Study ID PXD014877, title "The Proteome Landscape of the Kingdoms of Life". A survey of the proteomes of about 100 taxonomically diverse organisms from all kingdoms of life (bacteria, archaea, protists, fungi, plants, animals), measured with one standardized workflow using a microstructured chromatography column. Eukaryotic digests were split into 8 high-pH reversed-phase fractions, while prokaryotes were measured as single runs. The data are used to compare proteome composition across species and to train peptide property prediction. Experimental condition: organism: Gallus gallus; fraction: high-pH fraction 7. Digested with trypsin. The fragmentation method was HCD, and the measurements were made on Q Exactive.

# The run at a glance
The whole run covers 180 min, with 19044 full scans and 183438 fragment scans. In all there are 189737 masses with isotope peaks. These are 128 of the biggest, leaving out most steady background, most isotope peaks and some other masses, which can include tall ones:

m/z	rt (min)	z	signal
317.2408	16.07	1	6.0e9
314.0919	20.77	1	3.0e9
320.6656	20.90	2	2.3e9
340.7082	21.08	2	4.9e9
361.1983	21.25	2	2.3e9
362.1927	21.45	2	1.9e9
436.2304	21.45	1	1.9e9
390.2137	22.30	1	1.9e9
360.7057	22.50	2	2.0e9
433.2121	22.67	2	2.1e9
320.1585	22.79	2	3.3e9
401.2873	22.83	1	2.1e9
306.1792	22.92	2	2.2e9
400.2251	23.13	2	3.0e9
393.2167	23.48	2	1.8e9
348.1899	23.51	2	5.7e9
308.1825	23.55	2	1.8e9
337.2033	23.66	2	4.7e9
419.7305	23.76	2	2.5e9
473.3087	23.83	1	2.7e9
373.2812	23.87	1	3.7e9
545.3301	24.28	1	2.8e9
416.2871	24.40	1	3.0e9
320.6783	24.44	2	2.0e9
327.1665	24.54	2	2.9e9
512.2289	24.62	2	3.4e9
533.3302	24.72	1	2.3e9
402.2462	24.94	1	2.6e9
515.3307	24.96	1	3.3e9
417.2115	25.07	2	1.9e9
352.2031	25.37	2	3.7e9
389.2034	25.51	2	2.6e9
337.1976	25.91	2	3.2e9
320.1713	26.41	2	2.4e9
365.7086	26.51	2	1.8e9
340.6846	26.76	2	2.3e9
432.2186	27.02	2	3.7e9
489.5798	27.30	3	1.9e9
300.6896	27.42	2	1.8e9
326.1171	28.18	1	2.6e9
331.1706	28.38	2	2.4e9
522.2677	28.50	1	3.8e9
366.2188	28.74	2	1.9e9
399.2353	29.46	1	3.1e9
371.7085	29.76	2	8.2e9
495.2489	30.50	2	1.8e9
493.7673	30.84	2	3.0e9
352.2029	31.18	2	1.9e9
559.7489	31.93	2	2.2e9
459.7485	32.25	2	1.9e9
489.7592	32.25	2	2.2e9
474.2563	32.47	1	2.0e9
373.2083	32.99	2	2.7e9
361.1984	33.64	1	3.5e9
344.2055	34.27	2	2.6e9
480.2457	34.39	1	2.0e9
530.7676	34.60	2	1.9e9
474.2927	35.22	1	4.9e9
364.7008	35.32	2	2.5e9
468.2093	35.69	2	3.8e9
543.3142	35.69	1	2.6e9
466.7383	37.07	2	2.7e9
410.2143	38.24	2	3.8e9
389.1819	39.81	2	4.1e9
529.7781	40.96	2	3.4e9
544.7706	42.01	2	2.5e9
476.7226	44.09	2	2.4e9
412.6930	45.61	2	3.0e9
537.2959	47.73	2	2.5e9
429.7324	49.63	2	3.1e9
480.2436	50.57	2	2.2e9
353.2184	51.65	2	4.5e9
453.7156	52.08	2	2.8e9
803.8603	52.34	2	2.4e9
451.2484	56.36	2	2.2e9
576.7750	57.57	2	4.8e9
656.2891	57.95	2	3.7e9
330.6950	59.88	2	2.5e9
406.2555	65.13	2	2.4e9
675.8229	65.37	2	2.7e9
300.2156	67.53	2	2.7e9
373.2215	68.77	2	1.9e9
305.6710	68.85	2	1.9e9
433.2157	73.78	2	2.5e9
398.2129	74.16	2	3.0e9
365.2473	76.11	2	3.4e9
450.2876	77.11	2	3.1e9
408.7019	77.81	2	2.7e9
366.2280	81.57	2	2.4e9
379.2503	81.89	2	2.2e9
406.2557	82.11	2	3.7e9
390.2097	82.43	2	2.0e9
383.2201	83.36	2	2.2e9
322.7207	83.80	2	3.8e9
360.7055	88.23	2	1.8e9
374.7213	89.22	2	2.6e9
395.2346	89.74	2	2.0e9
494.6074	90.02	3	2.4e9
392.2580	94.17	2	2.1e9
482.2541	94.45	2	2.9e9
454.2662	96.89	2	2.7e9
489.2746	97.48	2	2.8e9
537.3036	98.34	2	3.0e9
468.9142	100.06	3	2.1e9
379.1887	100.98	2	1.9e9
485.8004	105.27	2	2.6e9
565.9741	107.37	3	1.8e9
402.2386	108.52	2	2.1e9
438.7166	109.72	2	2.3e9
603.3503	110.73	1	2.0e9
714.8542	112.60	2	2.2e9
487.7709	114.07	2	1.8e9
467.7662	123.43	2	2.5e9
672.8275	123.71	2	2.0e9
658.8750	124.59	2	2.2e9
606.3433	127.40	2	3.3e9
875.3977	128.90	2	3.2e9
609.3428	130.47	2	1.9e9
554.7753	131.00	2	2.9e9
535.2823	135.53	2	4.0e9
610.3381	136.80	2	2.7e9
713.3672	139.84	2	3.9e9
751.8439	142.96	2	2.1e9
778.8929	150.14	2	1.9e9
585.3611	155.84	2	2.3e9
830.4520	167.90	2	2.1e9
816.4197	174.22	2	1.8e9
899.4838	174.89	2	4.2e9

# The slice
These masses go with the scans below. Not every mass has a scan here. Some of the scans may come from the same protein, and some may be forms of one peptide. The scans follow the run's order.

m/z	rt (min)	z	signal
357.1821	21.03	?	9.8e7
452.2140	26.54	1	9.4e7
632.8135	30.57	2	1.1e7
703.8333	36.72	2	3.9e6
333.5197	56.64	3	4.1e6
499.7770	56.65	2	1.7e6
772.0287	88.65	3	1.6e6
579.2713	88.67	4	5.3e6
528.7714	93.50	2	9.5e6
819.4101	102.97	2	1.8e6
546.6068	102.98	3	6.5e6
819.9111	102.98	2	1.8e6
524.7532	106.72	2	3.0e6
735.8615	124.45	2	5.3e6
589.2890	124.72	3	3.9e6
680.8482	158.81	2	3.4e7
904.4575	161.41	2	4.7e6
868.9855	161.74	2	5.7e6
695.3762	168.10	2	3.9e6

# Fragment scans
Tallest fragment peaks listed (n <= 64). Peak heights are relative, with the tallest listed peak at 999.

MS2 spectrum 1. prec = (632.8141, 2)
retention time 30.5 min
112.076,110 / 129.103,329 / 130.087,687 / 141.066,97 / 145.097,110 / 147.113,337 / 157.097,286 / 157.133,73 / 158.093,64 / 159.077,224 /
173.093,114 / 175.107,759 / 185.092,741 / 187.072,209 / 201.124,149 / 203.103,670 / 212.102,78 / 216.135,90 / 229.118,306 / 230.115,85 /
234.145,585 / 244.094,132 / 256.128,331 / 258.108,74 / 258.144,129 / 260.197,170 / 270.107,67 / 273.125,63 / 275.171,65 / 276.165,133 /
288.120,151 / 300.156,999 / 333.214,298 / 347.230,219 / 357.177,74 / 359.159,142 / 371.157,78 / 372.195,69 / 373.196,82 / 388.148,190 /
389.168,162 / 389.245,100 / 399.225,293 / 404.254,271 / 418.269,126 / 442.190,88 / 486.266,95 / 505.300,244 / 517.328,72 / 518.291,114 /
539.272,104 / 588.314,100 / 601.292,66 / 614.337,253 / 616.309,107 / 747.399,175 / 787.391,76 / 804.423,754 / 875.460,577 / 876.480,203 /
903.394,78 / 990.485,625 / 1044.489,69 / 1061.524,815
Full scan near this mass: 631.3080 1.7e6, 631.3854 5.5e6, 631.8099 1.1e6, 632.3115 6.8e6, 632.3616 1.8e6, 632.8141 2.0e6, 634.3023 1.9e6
Sequence: TTADAGNQSASLK picked at isotope +1 (high)
Source protein: Integrator complex subunit 12 (INTS12, A0A8V0XXG2)
Fragment ions: 129.10 = y1-H2O, 130.09 = y1-NH3, 141.07 = int SA-H2O, 145.10 = int TA-CO, 147.11 = y1, 159.08 = int SA, 173.09 = int TA, 175.11 = a2, 185.09 = b2-H2O, 187.07 = int AD, 201.12 = int SL, 203.10 = b2, 244.09 = int DAG, 256.13 = b3-H2O, 258.11 = int ADA, 260.20 = y2, 270.11 = int TAD-H2O, 288.12 = int TAD, 347.23 = y3, 359.16 = int TADA, 371.16 = b4-H2O, 389.17 = b4, 418.27 = y4, 442.19 = b5-H2O, 505.30 = y5, 747.40 = y7, 787.39 = y8-NH3, 804.42 = y8, 875.46 = y9, 990.49 = y10, 1044.49 = y11-NH3, 1061.52 = y11

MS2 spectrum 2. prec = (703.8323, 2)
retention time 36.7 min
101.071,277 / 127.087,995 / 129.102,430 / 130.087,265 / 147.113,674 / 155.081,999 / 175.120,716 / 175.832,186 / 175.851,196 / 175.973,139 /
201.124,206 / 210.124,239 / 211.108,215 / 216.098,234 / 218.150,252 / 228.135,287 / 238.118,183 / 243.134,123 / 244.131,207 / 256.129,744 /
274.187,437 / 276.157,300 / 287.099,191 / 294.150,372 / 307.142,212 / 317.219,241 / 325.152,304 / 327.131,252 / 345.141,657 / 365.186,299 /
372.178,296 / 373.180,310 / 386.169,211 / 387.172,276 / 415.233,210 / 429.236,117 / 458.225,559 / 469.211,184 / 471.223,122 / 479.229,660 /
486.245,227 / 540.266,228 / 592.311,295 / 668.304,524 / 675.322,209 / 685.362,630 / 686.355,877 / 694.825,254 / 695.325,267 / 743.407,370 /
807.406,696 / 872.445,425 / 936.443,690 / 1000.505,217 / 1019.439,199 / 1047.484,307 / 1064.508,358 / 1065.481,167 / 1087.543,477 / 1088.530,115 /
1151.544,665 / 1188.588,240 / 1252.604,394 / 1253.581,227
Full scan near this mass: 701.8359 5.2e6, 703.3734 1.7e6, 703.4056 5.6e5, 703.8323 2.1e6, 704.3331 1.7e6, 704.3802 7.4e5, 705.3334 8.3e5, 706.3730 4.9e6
Sequence: GPTSQESQLNAM[Oxidation]K (high)
Source protein: Integrator complex subunit 12 (INTS12, A0A8V0XXG2)
Fragment ions: 101.07 = immonium Q, 127.09 = a2, 129.10 = y1-H2O, 130.09 = y1-NH3, 147.11 = y1, 155.08 = b2, 216.10 = int SQ, 228.14 = a3, 238.12 = b3-H2O, 256.13 = b3, 294.15 = y2, 325.15 = b4-H2O, 327.13 = int SQE-H2O, 345.14 = int SQE, 365.19 = y3, 415.23 = y4-CH4SO, 458.23 = int ESQL, 471.22 = b5, 479.23 = y4, 592.31 = y5, 675.32 = y12 2+, 694.83 = parent-H2O 2+, 695.33 = parent-NH3 2+, 743.41 = y7-CH4SO, 807.41 = y7, 872.45 = y8-CH4SO, 936.44 = y8, 1000.51 = y9-CH4SO, 1047.48 = y9-NH3, 1064.51 = y9, 1087.54 = y10-CH4SO, 1151.54 = y10, 1188.59 = y11-CH4SO, 1252.60 = y11

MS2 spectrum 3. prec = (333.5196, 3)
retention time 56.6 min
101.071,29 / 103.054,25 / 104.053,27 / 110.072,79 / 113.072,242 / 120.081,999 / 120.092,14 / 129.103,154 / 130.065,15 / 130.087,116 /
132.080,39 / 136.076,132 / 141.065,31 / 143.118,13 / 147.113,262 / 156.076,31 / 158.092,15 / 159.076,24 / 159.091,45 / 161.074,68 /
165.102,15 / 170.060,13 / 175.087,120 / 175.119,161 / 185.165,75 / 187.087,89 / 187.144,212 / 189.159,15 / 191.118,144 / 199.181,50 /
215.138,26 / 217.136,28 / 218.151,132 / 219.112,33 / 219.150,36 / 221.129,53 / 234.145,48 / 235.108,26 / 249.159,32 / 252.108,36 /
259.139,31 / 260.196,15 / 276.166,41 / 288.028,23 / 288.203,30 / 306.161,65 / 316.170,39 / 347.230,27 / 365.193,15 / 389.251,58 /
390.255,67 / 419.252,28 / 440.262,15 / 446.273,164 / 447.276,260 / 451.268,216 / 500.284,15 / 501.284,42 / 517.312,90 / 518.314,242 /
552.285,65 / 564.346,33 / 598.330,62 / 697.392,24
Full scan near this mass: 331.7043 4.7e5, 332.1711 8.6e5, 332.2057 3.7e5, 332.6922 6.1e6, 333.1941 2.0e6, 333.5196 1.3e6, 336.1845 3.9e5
Sequence: GMLVNHLSK (fairly high)
Source protein: PR domain zinc finger protein 10 (prdm10, A2BID7, Danio rerio)
Fragment ions: 104.05 = immonium M, 110.07 = immonium H, 129.10 = y1-H2O, 130.09 = y1-NH3, 147.11 = y1, 161.07 = a2, 234.15 = y2, 347.23 = y3, 598.33 = y5, 697.39 = y6

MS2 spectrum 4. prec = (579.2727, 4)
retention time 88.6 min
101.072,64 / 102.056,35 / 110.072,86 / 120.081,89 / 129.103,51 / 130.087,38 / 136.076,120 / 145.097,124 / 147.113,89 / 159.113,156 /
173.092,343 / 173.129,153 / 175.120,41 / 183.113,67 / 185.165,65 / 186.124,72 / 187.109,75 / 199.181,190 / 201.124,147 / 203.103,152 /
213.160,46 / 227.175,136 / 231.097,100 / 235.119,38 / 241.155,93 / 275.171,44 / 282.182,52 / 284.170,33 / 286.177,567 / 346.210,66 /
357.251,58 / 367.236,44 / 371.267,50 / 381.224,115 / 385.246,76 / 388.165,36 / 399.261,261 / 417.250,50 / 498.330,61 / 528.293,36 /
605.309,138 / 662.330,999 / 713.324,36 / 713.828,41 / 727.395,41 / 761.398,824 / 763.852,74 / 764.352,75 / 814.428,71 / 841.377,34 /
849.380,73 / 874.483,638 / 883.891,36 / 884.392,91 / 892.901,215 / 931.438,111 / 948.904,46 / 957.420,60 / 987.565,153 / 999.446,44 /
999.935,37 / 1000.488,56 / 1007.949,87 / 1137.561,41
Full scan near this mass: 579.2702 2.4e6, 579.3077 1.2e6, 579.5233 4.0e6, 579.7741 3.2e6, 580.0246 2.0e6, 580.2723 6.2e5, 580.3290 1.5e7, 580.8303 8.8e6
Sequence: ISVTESGNTC[Carbamidomethyl]QHWSAQFPHK (high)
Source protein: Plasminogen (PLG, F1NWX6)
Fragment ions: 101.07 = immonium Q, 102.06 = immonium E, 110.07 = immonium H, 120.08 = immonium F, 129.10 = y1-H2O, 130.09 = y1-NH3, 147.11 = y1, 173.13 = a2, 183.11 = b2-H2O, 201.12 = b2, 282.18 = b3-H2O, 284.17 = y2, 381.22 = y3, 528.29 = y4, 713.32 = y11 2+, 713.83 = y11 2+ isotope, 727.40 = y6, 763.85 = y12 2+, 764.35 = y12 2+ isotope, 814.43 = y7, 849.38 = y14 2+, 883.89 = y15-H2O 2+, 884.39 = y15-NH3 2+, 892.90 = y15 2+, 948.90 = y16-NH3 2+, 957.42 = y16 2+, 1007.95 = y17 2+, 1137.56 = y9

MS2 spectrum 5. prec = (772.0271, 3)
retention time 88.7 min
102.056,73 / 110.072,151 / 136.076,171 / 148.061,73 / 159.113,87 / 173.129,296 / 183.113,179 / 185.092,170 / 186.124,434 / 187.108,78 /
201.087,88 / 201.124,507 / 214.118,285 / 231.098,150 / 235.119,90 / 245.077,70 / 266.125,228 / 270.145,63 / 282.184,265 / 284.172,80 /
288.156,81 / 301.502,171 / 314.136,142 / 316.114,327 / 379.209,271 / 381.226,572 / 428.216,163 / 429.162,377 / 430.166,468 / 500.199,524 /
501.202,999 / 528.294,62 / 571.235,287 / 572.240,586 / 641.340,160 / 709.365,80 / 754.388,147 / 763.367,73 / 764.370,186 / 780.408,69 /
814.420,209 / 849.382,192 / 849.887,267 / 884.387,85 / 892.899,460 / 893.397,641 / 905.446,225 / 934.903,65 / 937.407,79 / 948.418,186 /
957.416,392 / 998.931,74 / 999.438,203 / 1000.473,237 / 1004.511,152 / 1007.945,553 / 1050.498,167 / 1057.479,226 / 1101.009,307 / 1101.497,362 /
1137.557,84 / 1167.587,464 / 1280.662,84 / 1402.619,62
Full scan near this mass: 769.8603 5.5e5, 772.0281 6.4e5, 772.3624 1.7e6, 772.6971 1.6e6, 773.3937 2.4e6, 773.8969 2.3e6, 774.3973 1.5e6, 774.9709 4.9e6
Same neutral mass as scan 4, at another charge and at about the same time. Recurring here: scan 4's y3, y4, y7, y9, y14 2+, y15 2+, y16 2+ and y17 2+.
Sequence: ISVTESGNTC[Carbamidomethyl]QHWSAQFPHK (high)
Source protein: Plasminogen (PLG, F1NWX6)
Fragment ions: 102.06 = immonium E, 110.07 = immonium H, 173.13 = a2, 183.11 = b2-H2O, 201.12 = b2, 270.15 = int SVT-H2O, 282.18 = b3-H2O, 284.17 = y2, 288.16 = int SVT, 381.23 = y3, 528.29 = y4, 814.42 = y7, 849.38 = y14 2+, 849.89 = y14 2+ isotope, 884.39 = y15-NH3 2+, 892.90 = y15 2+, 893.40 = y15 2+ isotope, 948.42 = y16-H2O 2+, 957.42 = y16 2+, 998.93 = y17-H2O 2+, 999.44 = y17-NH3 2+, 1007.95 = y17 2+, 1057.48 = y18 2+, 1137.56 = y9

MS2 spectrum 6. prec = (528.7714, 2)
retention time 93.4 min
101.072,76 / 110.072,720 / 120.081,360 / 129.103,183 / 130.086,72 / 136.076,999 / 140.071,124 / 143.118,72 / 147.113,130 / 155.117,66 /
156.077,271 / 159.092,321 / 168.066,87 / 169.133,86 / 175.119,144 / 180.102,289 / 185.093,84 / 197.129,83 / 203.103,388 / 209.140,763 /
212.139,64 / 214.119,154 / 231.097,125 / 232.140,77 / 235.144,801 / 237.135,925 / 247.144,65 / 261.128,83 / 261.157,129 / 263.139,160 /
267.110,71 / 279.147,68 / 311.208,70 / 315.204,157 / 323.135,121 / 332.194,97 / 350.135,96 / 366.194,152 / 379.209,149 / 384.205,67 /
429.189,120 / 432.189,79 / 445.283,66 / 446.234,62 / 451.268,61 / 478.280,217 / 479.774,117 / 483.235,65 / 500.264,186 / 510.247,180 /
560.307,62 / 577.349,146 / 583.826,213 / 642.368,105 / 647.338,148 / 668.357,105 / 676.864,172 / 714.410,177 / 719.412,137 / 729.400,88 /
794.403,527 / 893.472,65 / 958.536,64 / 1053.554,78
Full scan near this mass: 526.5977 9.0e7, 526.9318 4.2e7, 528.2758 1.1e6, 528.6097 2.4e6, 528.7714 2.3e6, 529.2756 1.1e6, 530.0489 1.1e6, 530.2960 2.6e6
Sequence: YVFSDLANK (high)
Source protein: Ufm1-specific protease 2 (UFSP2, Q5ZIF3)
Fragment ions: 120.08 = immonium F, 129.10 = y1-H2O, 130.09 = y1-NH3, 136.08 = immonium Y, 147.11 = y1, 235.14 = a2, 261.16 = y2, 263.14 = b2, 332.19 = y3, 350.14 = int FSD, 445.28 = y4, 560.31 = y5, 647.34 = y6, 794.40 = y7, 893.47 = y8

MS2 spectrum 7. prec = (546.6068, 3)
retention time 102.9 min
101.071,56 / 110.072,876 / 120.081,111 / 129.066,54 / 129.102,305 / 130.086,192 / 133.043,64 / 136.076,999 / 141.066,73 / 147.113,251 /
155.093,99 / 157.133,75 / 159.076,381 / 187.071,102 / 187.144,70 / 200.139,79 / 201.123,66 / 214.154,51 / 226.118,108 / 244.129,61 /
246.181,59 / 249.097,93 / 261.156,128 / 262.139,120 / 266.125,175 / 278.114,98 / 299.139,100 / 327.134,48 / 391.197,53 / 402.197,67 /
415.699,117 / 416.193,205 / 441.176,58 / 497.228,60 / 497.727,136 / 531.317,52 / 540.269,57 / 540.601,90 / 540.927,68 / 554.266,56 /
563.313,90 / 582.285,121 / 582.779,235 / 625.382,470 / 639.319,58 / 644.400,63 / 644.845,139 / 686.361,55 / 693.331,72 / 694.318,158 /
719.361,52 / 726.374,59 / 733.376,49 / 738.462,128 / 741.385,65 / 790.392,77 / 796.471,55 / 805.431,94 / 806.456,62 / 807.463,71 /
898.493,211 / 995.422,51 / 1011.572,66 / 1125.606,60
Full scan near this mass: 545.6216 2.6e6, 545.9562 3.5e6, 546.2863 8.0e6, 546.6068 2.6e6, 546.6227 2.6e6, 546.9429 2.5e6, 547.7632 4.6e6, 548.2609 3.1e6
Sequence: DAYYNLC[Carbamidomethyl]LPQRPK (high)
Source protein: Ufm1-specific protease 2 (UFSP2, Q5ZIF3)
Fragment ions: 101.07 = immonium Q, 129.10 = y1-H2O, 130.09 = y1-NH3, 133.04 = immonium C(cam), 136.08 = immonium Y, 147.11 = y1, 159.08 = a2, 187.07 = b2, 391.20 = int YNL, 441.18 = int YYN, 540.60 = parent-H2O 3+, 540.93 = parent-NH3 3+, 563.31 = y9 2+, 625.38 = y5, 644.85 = y10 2+, 726.37 = y11 2+, 738.46 = y6, 898.49 = y7, 995.42 = b8-H2O, 1011.57 = y8

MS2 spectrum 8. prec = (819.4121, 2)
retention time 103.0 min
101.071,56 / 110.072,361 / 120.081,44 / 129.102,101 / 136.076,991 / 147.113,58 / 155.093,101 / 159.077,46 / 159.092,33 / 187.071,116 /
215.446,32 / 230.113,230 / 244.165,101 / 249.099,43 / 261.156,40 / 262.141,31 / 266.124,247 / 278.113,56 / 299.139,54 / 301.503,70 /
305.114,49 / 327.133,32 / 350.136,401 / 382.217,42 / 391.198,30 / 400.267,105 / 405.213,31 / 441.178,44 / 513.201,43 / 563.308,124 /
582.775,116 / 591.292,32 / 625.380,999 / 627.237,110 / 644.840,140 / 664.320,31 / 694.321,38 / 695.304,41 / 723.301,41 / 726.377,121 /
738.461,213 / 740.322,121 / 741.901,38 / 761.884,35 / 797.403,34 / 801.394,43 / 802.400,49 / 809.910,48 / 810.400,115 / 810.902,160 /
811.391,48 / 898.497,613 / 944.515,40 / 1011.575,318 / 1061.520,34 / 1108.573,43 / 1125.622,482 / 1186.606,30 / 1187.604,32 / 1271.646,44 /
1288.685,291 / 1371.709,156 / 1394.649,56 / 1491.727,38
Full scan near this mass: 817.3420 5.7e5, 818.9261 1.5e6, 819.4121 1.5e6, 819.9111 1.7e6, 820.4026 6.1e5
Same neutral mass as scan 7, in a different charge state and at about the same time. The peaks in common include scan 7's y1, y5, y6, y7, y8, y9 2+, y10 2+ and y11 2+.
Sequence: DAYYNLC[Carbamidomethyl]LPQRPK (high)
Source protein: Ufm1-specific protease 2 (UFSP2, Q5ZIF3)
Fragment ions: 101.07 = immonium Q, 129.10 = y1-H2O, 136.08 = immonium Y, 147.11 = y1, 159.08 = a2, 187.07 = b2, 244.17 = y2, 278.11 = int YN, 299.14 = int YY-CO, 327.13 = int YY, 350.14 = b3, 382.22 = int PQR, 391.20 = int YNL, 400.27 = y3, 441.18 = int YYN, 513.20 = b4, 563.31 = y9 2+, 625.38 = y5, 627.24 = b5, 644.84 = y10 2+, 723.30 = b6-NH3, 726.38 = y11 2+, 738.46 = y6, 740.32 = b6, 761.88 = y12 2+, 810.40 = parent-H2O 2+, 810.90 = parent-NH3 2+, 898.50 = y7, 1011.58 = y8, 1108.57 = y9-NH3, 1125.62 = y9, 1271.65 = y10-NH3, 1288.69 = y10, 1394.65 = b11, 1491.73 = b12

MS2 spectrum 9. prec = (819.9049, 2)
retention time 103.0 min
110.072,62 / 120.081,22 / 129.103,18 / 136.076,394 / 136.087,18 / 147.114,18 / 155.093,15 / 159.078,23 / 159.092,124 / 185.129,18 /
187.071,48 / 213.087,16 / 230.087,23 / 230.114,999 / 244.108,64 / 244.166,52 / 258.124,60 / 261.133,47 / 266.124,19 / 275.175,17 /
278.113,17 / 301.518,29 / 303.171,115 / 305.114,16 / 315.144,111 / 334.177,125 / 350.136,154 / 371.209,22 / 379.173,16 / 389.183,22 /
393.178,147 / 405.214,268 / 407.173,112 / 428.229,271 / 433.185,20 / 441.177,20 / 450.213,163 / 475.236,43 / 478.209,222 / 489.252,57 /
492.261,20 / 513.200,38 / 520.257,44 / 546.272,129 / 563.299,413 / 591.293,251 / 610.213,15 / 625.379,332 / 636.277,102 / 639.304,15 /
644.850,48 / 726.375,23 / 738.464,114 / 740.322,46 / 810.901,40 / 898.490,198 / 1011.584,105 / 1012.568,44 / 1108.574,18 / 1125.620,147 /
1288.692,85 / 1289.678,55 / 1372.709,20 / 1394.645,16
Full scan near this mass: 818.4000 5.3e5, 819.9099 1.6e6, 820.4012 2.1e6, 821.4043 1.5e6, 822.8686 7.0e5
Sequence: DAYYNLC[Carbamidomethyl]LPQRPK picked at isotope +1 (fairly high)
Source protein: Ufm1-specific protease 2 (UFSP2, Q5ZIF3)
Fragment ions: 129.10 = y1-H2O, 136.08 = immonium Y, 147.11 = y1, 159.08 = a2, 187.07 = b2, 244.17 = y2, 350.14 = b3, 441.18 = int YYN, 513.20 = b4, 610.21 = b5-NH3, 625.38 = y5, 644.85 = y10 2+, 726.38 = y11 2+, 738.46 = y6, 740.32 = b6, 810.90 = parent-NH3 2+, 898.49 = y7, 1011.58 = y8, 1108.57 = y9-NH3, 1125.62 = y9, 1288.69 = y10, 1394.65 = b11

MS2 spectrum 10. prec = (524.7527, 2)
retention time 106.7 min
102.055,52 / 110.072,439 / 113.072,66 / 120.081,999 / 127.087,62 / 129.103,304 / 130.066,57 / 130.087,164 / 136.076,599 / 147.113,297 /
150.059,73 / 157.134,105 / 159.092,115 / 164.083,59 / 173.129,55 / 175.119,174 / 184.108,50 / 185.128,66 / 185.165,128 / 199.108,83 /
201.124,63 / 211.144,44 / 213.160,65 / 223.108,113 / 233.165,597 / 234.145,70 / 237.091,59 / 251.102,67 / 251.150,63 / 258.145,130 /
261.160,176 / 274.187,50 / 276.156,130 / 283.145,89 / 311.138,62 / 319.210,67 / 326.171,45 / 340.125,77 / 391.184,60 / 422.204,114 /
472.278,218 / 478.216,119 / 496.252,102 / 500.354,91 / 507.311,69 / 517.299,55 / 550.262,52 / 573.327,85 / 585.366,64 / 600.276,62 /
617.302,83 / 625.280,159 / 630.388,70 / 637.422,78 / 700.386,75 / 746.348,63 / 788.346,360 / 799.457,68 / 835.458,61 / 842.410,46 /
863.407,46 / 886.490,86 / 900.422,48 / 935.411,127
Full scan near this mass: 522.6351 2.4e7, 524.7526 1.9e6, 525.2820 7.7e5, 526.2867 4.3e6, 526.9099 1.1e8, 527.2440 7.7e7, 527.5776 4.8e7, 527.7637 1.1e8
Sequence: LFYFSDEK (high)
Source protein: Translocating chain-associated membrane protein 1-like 1 (TRAM1L1, Q8N609, Homo sapiens) (or a close relative)
Fragment ions: 102.06 = immonium E, 120.08 = immonium F, 129.10 = y1-H2O, 130.09 = y1-NH3, 136.08 = immonium Y, 147.11 = y1, 233.17 = a2, 258.15 = y2-H2O, 261.16 = b2, 276.16 = y2, 283.15 = int FY-CO, 311.14 = int FY, 391.18 = y3, 478.22 = y4, 625.28 = y5, 788.35 = y6, 935.41 = y7

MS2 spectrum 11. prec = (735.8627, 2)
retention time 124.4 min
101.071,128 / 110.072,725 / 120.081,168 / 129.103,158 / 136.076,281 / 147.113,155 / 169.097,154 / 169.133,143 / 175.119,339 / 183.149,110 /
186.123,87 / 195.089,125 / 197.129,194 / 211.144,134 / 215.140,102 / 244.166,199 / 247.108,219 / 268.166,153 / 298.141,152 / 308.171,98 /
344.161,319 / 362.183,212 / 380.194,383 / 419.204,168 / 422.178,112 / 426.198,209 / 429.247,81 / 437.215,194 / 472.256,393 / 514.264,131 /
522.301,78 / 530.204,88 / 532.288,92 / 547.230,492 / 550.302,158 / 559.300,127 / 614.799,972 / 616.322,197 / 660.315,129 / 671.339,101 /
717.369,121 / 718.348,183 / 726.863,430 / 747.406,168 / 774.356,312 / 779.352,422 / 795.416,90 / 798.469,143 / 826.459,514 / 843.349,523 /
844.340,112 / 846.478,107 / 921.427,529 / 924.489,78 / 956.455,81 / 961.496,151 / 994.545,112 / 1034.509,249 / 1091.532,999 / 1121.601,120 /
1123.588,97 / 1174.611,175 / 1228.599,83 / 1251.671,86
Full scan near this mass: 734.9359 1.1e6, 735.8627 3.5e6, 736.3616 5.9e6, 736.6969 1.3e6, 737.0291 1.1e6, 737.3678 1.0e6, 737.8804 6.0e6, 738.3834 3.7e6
Sequence: ELHGLFNLPC[Carbamidomethyl]DR (high)
Source protein: Ufm1-specific protease 2 (UFSP2, Q5ZIF3)
Fragment ions: 110.07 = immonium H, 120.08 = immonium F, 175.12 = y1, 183.15 = int LP-CO, 195.09 = int HG, 211.14 = int LP, 215.14 = a2, 308.17 = int LHG, 362.18 = b3-H2O, 380.19 = b3, 419.20 = b4-H2O, 437.22 = b4, 472.26 = int FNLP, 522.30 = a5, 530.20 = y4-NH3, 532.29 = b5-H2O, 547.23 = y4, 550.30 = b5, 614.80 = y10 2+, 660.32 = y5, 671.34 = y11 2+, 726.86 = parent-H2O 2+, 774.36 = y6, 921.43 = y7, 924.49 = b8, 1034.51 = y8, 1091.53 = y9, 1228.60 = y10

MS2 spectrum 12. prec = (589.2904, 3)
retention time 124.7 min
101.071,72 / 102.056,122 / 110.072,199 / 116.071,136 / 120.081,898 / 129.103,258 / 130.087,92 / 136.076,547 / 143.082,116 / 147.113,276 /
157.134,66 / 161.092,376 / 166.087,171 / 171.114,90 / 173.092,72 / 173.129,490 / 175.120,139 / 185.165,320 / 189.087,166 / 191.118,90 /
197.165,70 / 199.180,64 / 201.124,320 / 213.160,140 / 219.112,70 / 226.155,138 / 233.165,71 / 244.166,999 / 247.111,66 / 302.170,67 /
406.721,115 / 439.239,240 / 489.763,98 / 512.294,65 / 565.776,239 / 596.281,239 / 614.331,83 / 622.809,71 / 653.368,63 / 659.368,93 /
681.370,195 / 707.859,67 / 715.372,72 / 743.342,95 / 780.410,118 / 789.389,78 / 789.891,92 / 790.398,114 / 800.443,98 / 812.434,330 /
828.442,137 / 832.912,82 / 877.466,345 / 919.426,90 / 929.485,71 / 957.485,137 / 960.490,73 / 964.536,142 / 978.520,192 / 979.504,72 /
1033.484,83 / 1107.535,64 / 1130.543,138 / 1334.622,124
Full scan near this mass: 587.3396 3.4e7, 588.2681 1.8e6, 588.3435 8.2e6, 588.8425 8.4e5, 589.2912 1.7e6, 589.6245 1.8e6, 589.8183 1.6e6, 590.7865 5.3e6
Sequence: TSYGLHFC[Carbamidomethyl]GGTLIDPK (high)
Source protein: Plasminogen (PLG, F1NWX6)
Fragment ions: 110.07 = immonium H, 120.08 = immonium F, 129.10 = y1-H2O, 130.09 = y1-NH3, 136.08 = immonium Y, 147.11 = y1, 161.09 = a2, 189.09 = b2, 226.16 = y2-H2O, 244.17 = y2, 622.81 = y11 2+, 707.86 = y13 2+, 789.39 = y14 2+, 789.89 = y14 2+ isotope, 790.40 = y14 2+ 2nd isotope, 800.44 = y8, 832.91 = y15 2+, 960.49 = y9, 1107.54 = y10

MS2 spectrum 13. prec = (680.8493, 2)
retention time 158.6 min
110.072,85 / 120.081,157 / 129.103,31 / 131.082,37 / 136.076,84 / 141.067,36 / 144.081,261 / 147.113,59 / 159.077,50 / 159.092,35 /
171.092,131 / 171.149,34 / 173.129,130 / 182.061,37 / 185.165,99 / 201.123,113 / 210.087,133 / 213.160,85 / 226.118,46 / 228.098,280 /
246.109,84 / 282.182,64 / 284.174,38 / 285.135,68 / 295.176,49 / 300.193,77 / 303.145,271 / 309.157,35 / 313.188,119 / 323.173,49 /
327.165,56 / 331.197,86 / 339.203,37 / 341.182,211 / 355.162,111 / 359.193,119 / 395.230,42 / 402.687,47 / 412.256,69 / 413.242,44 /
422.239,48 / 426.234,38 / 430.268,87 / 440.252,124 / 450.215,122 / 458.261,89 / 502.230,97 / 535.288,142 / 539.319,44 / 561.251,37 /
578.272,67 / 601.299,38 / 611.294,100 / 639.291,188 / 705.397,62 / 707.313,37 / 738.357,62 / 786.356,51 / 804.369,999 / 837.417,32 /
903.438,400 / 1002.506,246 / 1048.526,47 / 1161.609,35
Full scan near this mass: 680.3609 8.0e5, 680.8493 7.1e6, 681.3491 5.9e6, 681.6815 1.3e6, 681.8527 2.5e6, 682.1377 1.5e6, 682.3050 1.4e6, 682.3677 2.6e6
Sequence: GTSIVVPEQFHF (high)
Source protein: Ufm1-specific protease 2 (UFSP2, Q5ZIF3)
Fragment ions: 110.07 = immonium H, 120.08 = immonium F, 131.08 = a2, 141.07 = b2-H2O, 159.08 = b2, 173.13 = int SI-CO, 185.17 = int IV-CO, 201.12 = int SI, 213.16 = int IV, 228.10 = b3-H2O, 246.11 = b3, 282.18 = int SIV-H2O, 285.14 = y2-H2O, 300.19 = int SIV, 303.15 = y2, 331.20 = a4, 341.18 = b4-H2O, 355.16 = int PEQ, 359.19 = b4, 402.69 = y6 2+, 430.27 = a5, 440.25 = b5-H2O, 450.22 = y3, 458.26 = b5, 502.23 = int PEQF, 539.32 = b6-H2O, 561.25 = y4-NH3, 578.27 = y4, 639.29 = int PEQFH, 707.31 = y5, 786.36 = y6-H2O, 804.37 = y6, 903.44 = y7, 1002.51 = y8

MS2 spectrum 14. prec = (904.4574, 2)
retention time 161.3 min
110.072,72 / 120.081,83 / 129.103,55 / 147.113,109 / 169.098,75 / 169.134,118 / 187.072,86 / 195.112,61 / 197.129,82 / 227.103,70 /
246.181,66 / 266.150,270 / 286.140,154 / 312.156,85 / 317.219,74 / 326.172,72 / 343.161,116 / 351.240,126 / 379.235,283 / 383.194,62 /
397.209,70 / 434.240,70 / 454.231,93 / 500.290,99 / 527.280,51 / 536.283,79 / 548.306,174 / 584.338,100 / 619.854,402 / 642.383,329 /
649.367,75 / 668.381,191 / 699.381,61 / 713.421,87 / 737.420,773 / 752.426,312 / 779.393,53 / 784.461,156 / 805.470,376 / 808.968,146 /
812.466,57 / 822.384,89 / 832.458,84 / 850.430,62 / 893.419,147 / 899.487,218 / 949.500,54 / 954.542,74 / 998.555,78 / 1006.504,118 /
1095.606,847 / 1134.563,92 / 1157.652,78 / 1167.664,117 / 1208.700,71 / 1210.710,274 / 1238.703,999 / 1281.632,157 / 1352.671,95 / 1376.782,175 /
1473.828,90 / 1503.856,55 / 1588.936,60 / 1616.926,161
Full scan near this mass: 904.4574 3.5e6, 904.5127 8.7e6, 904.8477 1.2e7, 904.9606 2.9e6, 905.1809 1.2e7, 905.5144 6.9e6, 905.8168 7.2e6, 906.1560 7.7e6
Sequence: GGLDLAFQLATTDEASAK (fairly high)
Source protein: Ufm1-specific protease 2 (UFSP2, Q5ZIF3)
Fragment ions: 120.08 = immonium F, 129.10 = y1-H2O, 147.11 = y1, 343.16 = b4, 527.28 = b6, 822.38 = y8, 893.42 = y9, 1006.50 = y10, 1134.56 = y11, 1281.63 = y12, 1352.67 = y13
Probably co-isolated: DAVLHLRPPPAAPPALPVDAAPEVAVK (3+), giving 187.07 = b2, 246.18 = y2, 286.14 = b3, 317.22 = y3, 536.28 = b5, 642.38 = y6, 649.37 = b6, 713.42 = y7, 784.46 = y8, 805.47 = b7, 899.49 = y9, 998.56 = y10, 1095.61 = y11, 1167.66 = b11, 1238.70 = b12, 1376.78 = y14, 1473.83 = y15, 1616.93 = b16

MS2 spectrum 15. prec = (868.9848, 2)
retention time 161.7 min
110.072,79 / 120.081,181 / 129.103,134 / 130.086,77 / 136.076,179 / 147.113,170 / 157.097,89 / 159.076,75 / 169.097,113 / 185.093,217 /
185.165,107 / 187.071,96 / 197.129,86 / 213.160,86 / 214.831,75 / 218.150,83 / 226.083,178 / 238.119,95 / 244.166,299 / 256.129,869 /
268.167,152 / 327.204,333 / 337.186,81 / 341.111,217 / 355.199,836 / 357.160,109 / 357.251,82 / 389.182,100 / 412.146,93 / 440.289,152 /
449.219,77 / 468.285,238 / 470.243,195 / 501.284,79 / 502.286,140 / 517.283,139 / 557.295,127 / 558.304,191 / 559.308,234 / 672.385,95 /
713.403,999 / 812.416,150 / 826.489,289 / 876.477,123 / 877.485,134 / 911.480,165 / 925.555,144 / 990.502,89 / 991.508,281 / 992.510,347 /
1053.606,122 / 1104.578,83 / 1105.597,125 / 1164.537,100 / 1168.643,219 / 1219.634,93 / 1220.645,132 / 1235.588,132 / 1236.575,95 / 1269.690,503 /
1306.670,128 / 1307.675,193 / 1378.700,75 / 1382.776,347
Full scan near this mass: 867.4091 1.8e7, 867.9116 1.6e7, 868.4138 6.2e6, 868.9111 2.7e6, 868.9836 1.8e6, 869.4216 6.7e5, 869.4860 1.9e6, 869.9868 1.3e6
Sequence: SPAVITDQVIPVC[Carbamidomethyl]LPK (high)
Source protein: Plasminogen (PLG, F1NWX6)
Fragment ions: 129.10 = y1-H2O, 130.09 = y1-NH3, 147.11 = y1, 157.10 = a2, 169.10 = int PA, 185.09 = b2, 185.17 = int VI-CO, 197.13 = int PV, 213.16 = int VI, 238.12 = b3-H2O, 244.17 = y2, 256.13 = b3, 268.17 = int PAV, 327.20 = a4, 337.19 = b4-H2O, 355.20 = b4, 357.16 = int PVC[Carbamidomethyl], 357.25 = y3, 440.29 = a5, 468.29 = b5, 470.24 = int IPVC[Carbamidomethyl], 517.28 = y4, 713.40 = y6, 812.42 = b8, 826.49 = y7, 911.48 = b9, 925.56 = y8, 1053.61 = y9, 1168.64 = y10, 1269.69 = y11, 1382.78 = y12

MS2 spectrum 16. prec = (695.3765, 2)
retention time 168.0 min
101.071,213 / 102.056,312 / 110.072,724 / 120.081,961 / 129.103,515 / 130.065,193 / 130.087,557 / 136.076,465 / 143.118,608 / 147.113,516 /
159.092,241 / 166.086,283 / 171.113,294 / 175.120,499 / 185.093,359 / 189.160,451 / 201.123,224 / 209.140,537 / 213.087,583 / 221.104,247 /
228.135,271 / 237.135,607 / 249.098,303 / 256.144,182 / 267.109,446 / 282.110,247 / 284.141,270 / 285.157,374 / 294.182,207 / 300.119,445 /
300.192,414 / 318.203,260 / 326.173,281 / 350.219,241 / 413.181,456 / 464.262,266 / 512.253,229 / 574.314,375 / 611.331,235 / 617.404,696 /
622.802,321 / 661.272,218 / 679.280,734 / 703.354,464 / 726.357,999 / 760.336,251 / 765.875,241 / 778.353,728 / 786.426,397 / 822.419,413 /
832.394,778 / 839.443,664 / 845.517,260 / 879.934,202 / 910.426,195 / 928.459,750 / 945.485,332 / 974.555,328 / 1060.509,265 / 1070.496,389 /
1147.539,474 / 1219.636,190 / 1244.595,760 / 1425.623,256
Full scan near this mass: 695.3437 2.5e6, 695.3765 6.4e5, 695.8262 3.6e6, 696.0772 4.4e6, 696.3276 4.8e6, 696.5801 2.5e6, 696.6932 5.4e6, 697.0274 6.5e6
Sequence: AVNMELDPIFLK (high)
Source protein: Integrator complex subunit 12 (INTS12, A0A8V0XXG2)
Fragment ions: 102.06 = immonium E, 120.08 = immonium F, 129.10 = y1-H2O, 130.09 = y1-NH3, 143.12 = a2, 147.11 = y1, 171.11 = b2, 285.16 = b3, 617.40 = y5, 845.52 = y7, 974.56 = y8, 1219.64 = y10

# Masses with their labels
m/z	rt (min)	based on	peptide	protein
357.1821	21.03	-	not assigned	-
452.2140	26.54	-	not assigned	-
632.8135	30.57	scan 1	TTADAGNQSASLK picked at isotope +1	INTS12
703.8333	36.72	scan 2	GPTSQESQLNAM[Oxidation]K	INTS12
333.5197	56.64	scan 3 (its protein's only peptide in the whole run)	GMLVNHLSK	prdm10 (rests on one peptide)
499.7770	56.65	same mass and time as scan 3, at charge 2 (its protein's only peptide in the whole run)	GMLVNHLSK	prdm10 (rests on one peptide)
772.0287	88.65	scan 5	ISVTESGNTC[Carbamidomethyl]QHWSAQFPHK	PLG
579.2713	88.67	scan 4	ISVTESGNTC[Carbamidomethyl]QHWSAQFPHK	PLG
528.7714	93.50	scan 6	YVFSDLANK	UFSP2
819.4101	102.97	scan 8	DAYYNLC[Carbamidomethyl]LPQRPK	UFSP2
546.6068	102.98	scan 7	DAYYNLC[Carbamidomethyl]LPQRPK	UFSP2
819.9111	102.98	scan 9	DAYYNLC[Carbamidomethyl]LPQRPK picked at isotope +1	UFSP2
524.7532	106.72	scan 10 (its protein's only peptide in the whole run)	LFYFSDEK	TRAM1L1 (or a close relative) (rests on one peptide)
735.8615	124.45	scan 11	ELHGLFNLPC[Carbamidomethyl]DR	UFSP2
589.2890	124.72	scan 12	TSYGLHFC[Carbamidomethyl]GGTLIDPK	PLG
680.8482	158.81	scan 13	GTSIVVPEQFHF	UFSP2
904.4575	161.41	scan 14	GGLDLAFQLATTDEASAK	UFSP2
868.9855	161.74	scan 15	SPAVITDQVIPVC[Carbamidomethyl]LPK	PLG
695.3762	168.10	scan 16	AVNMELDPIFLK	INTS12

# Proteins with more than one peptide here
- Scans 1, 2 and 16: 3 peptides of Integrator complex subunit 12 (INTS12, A0A8V0XXG2). These scans cover residues 49-60 and 468-493 of its 509 residues.
- Scans 4, 5, 12 and 15: 3 peptides of Plasminogen (PLG, F1NWX6). These scans cover residues 287-306, 592-607 and 665-680 of its 802 residues.
- Scans 6, 7, 8, 9, 11, 13 and 14: 5 peptides of Ufm1-specific protease 2 (UFSP2, Q5ZIF3). These scans cover residues 9-26, 31-39, 181-192, 220-231 and 446-458 of its 460 residues.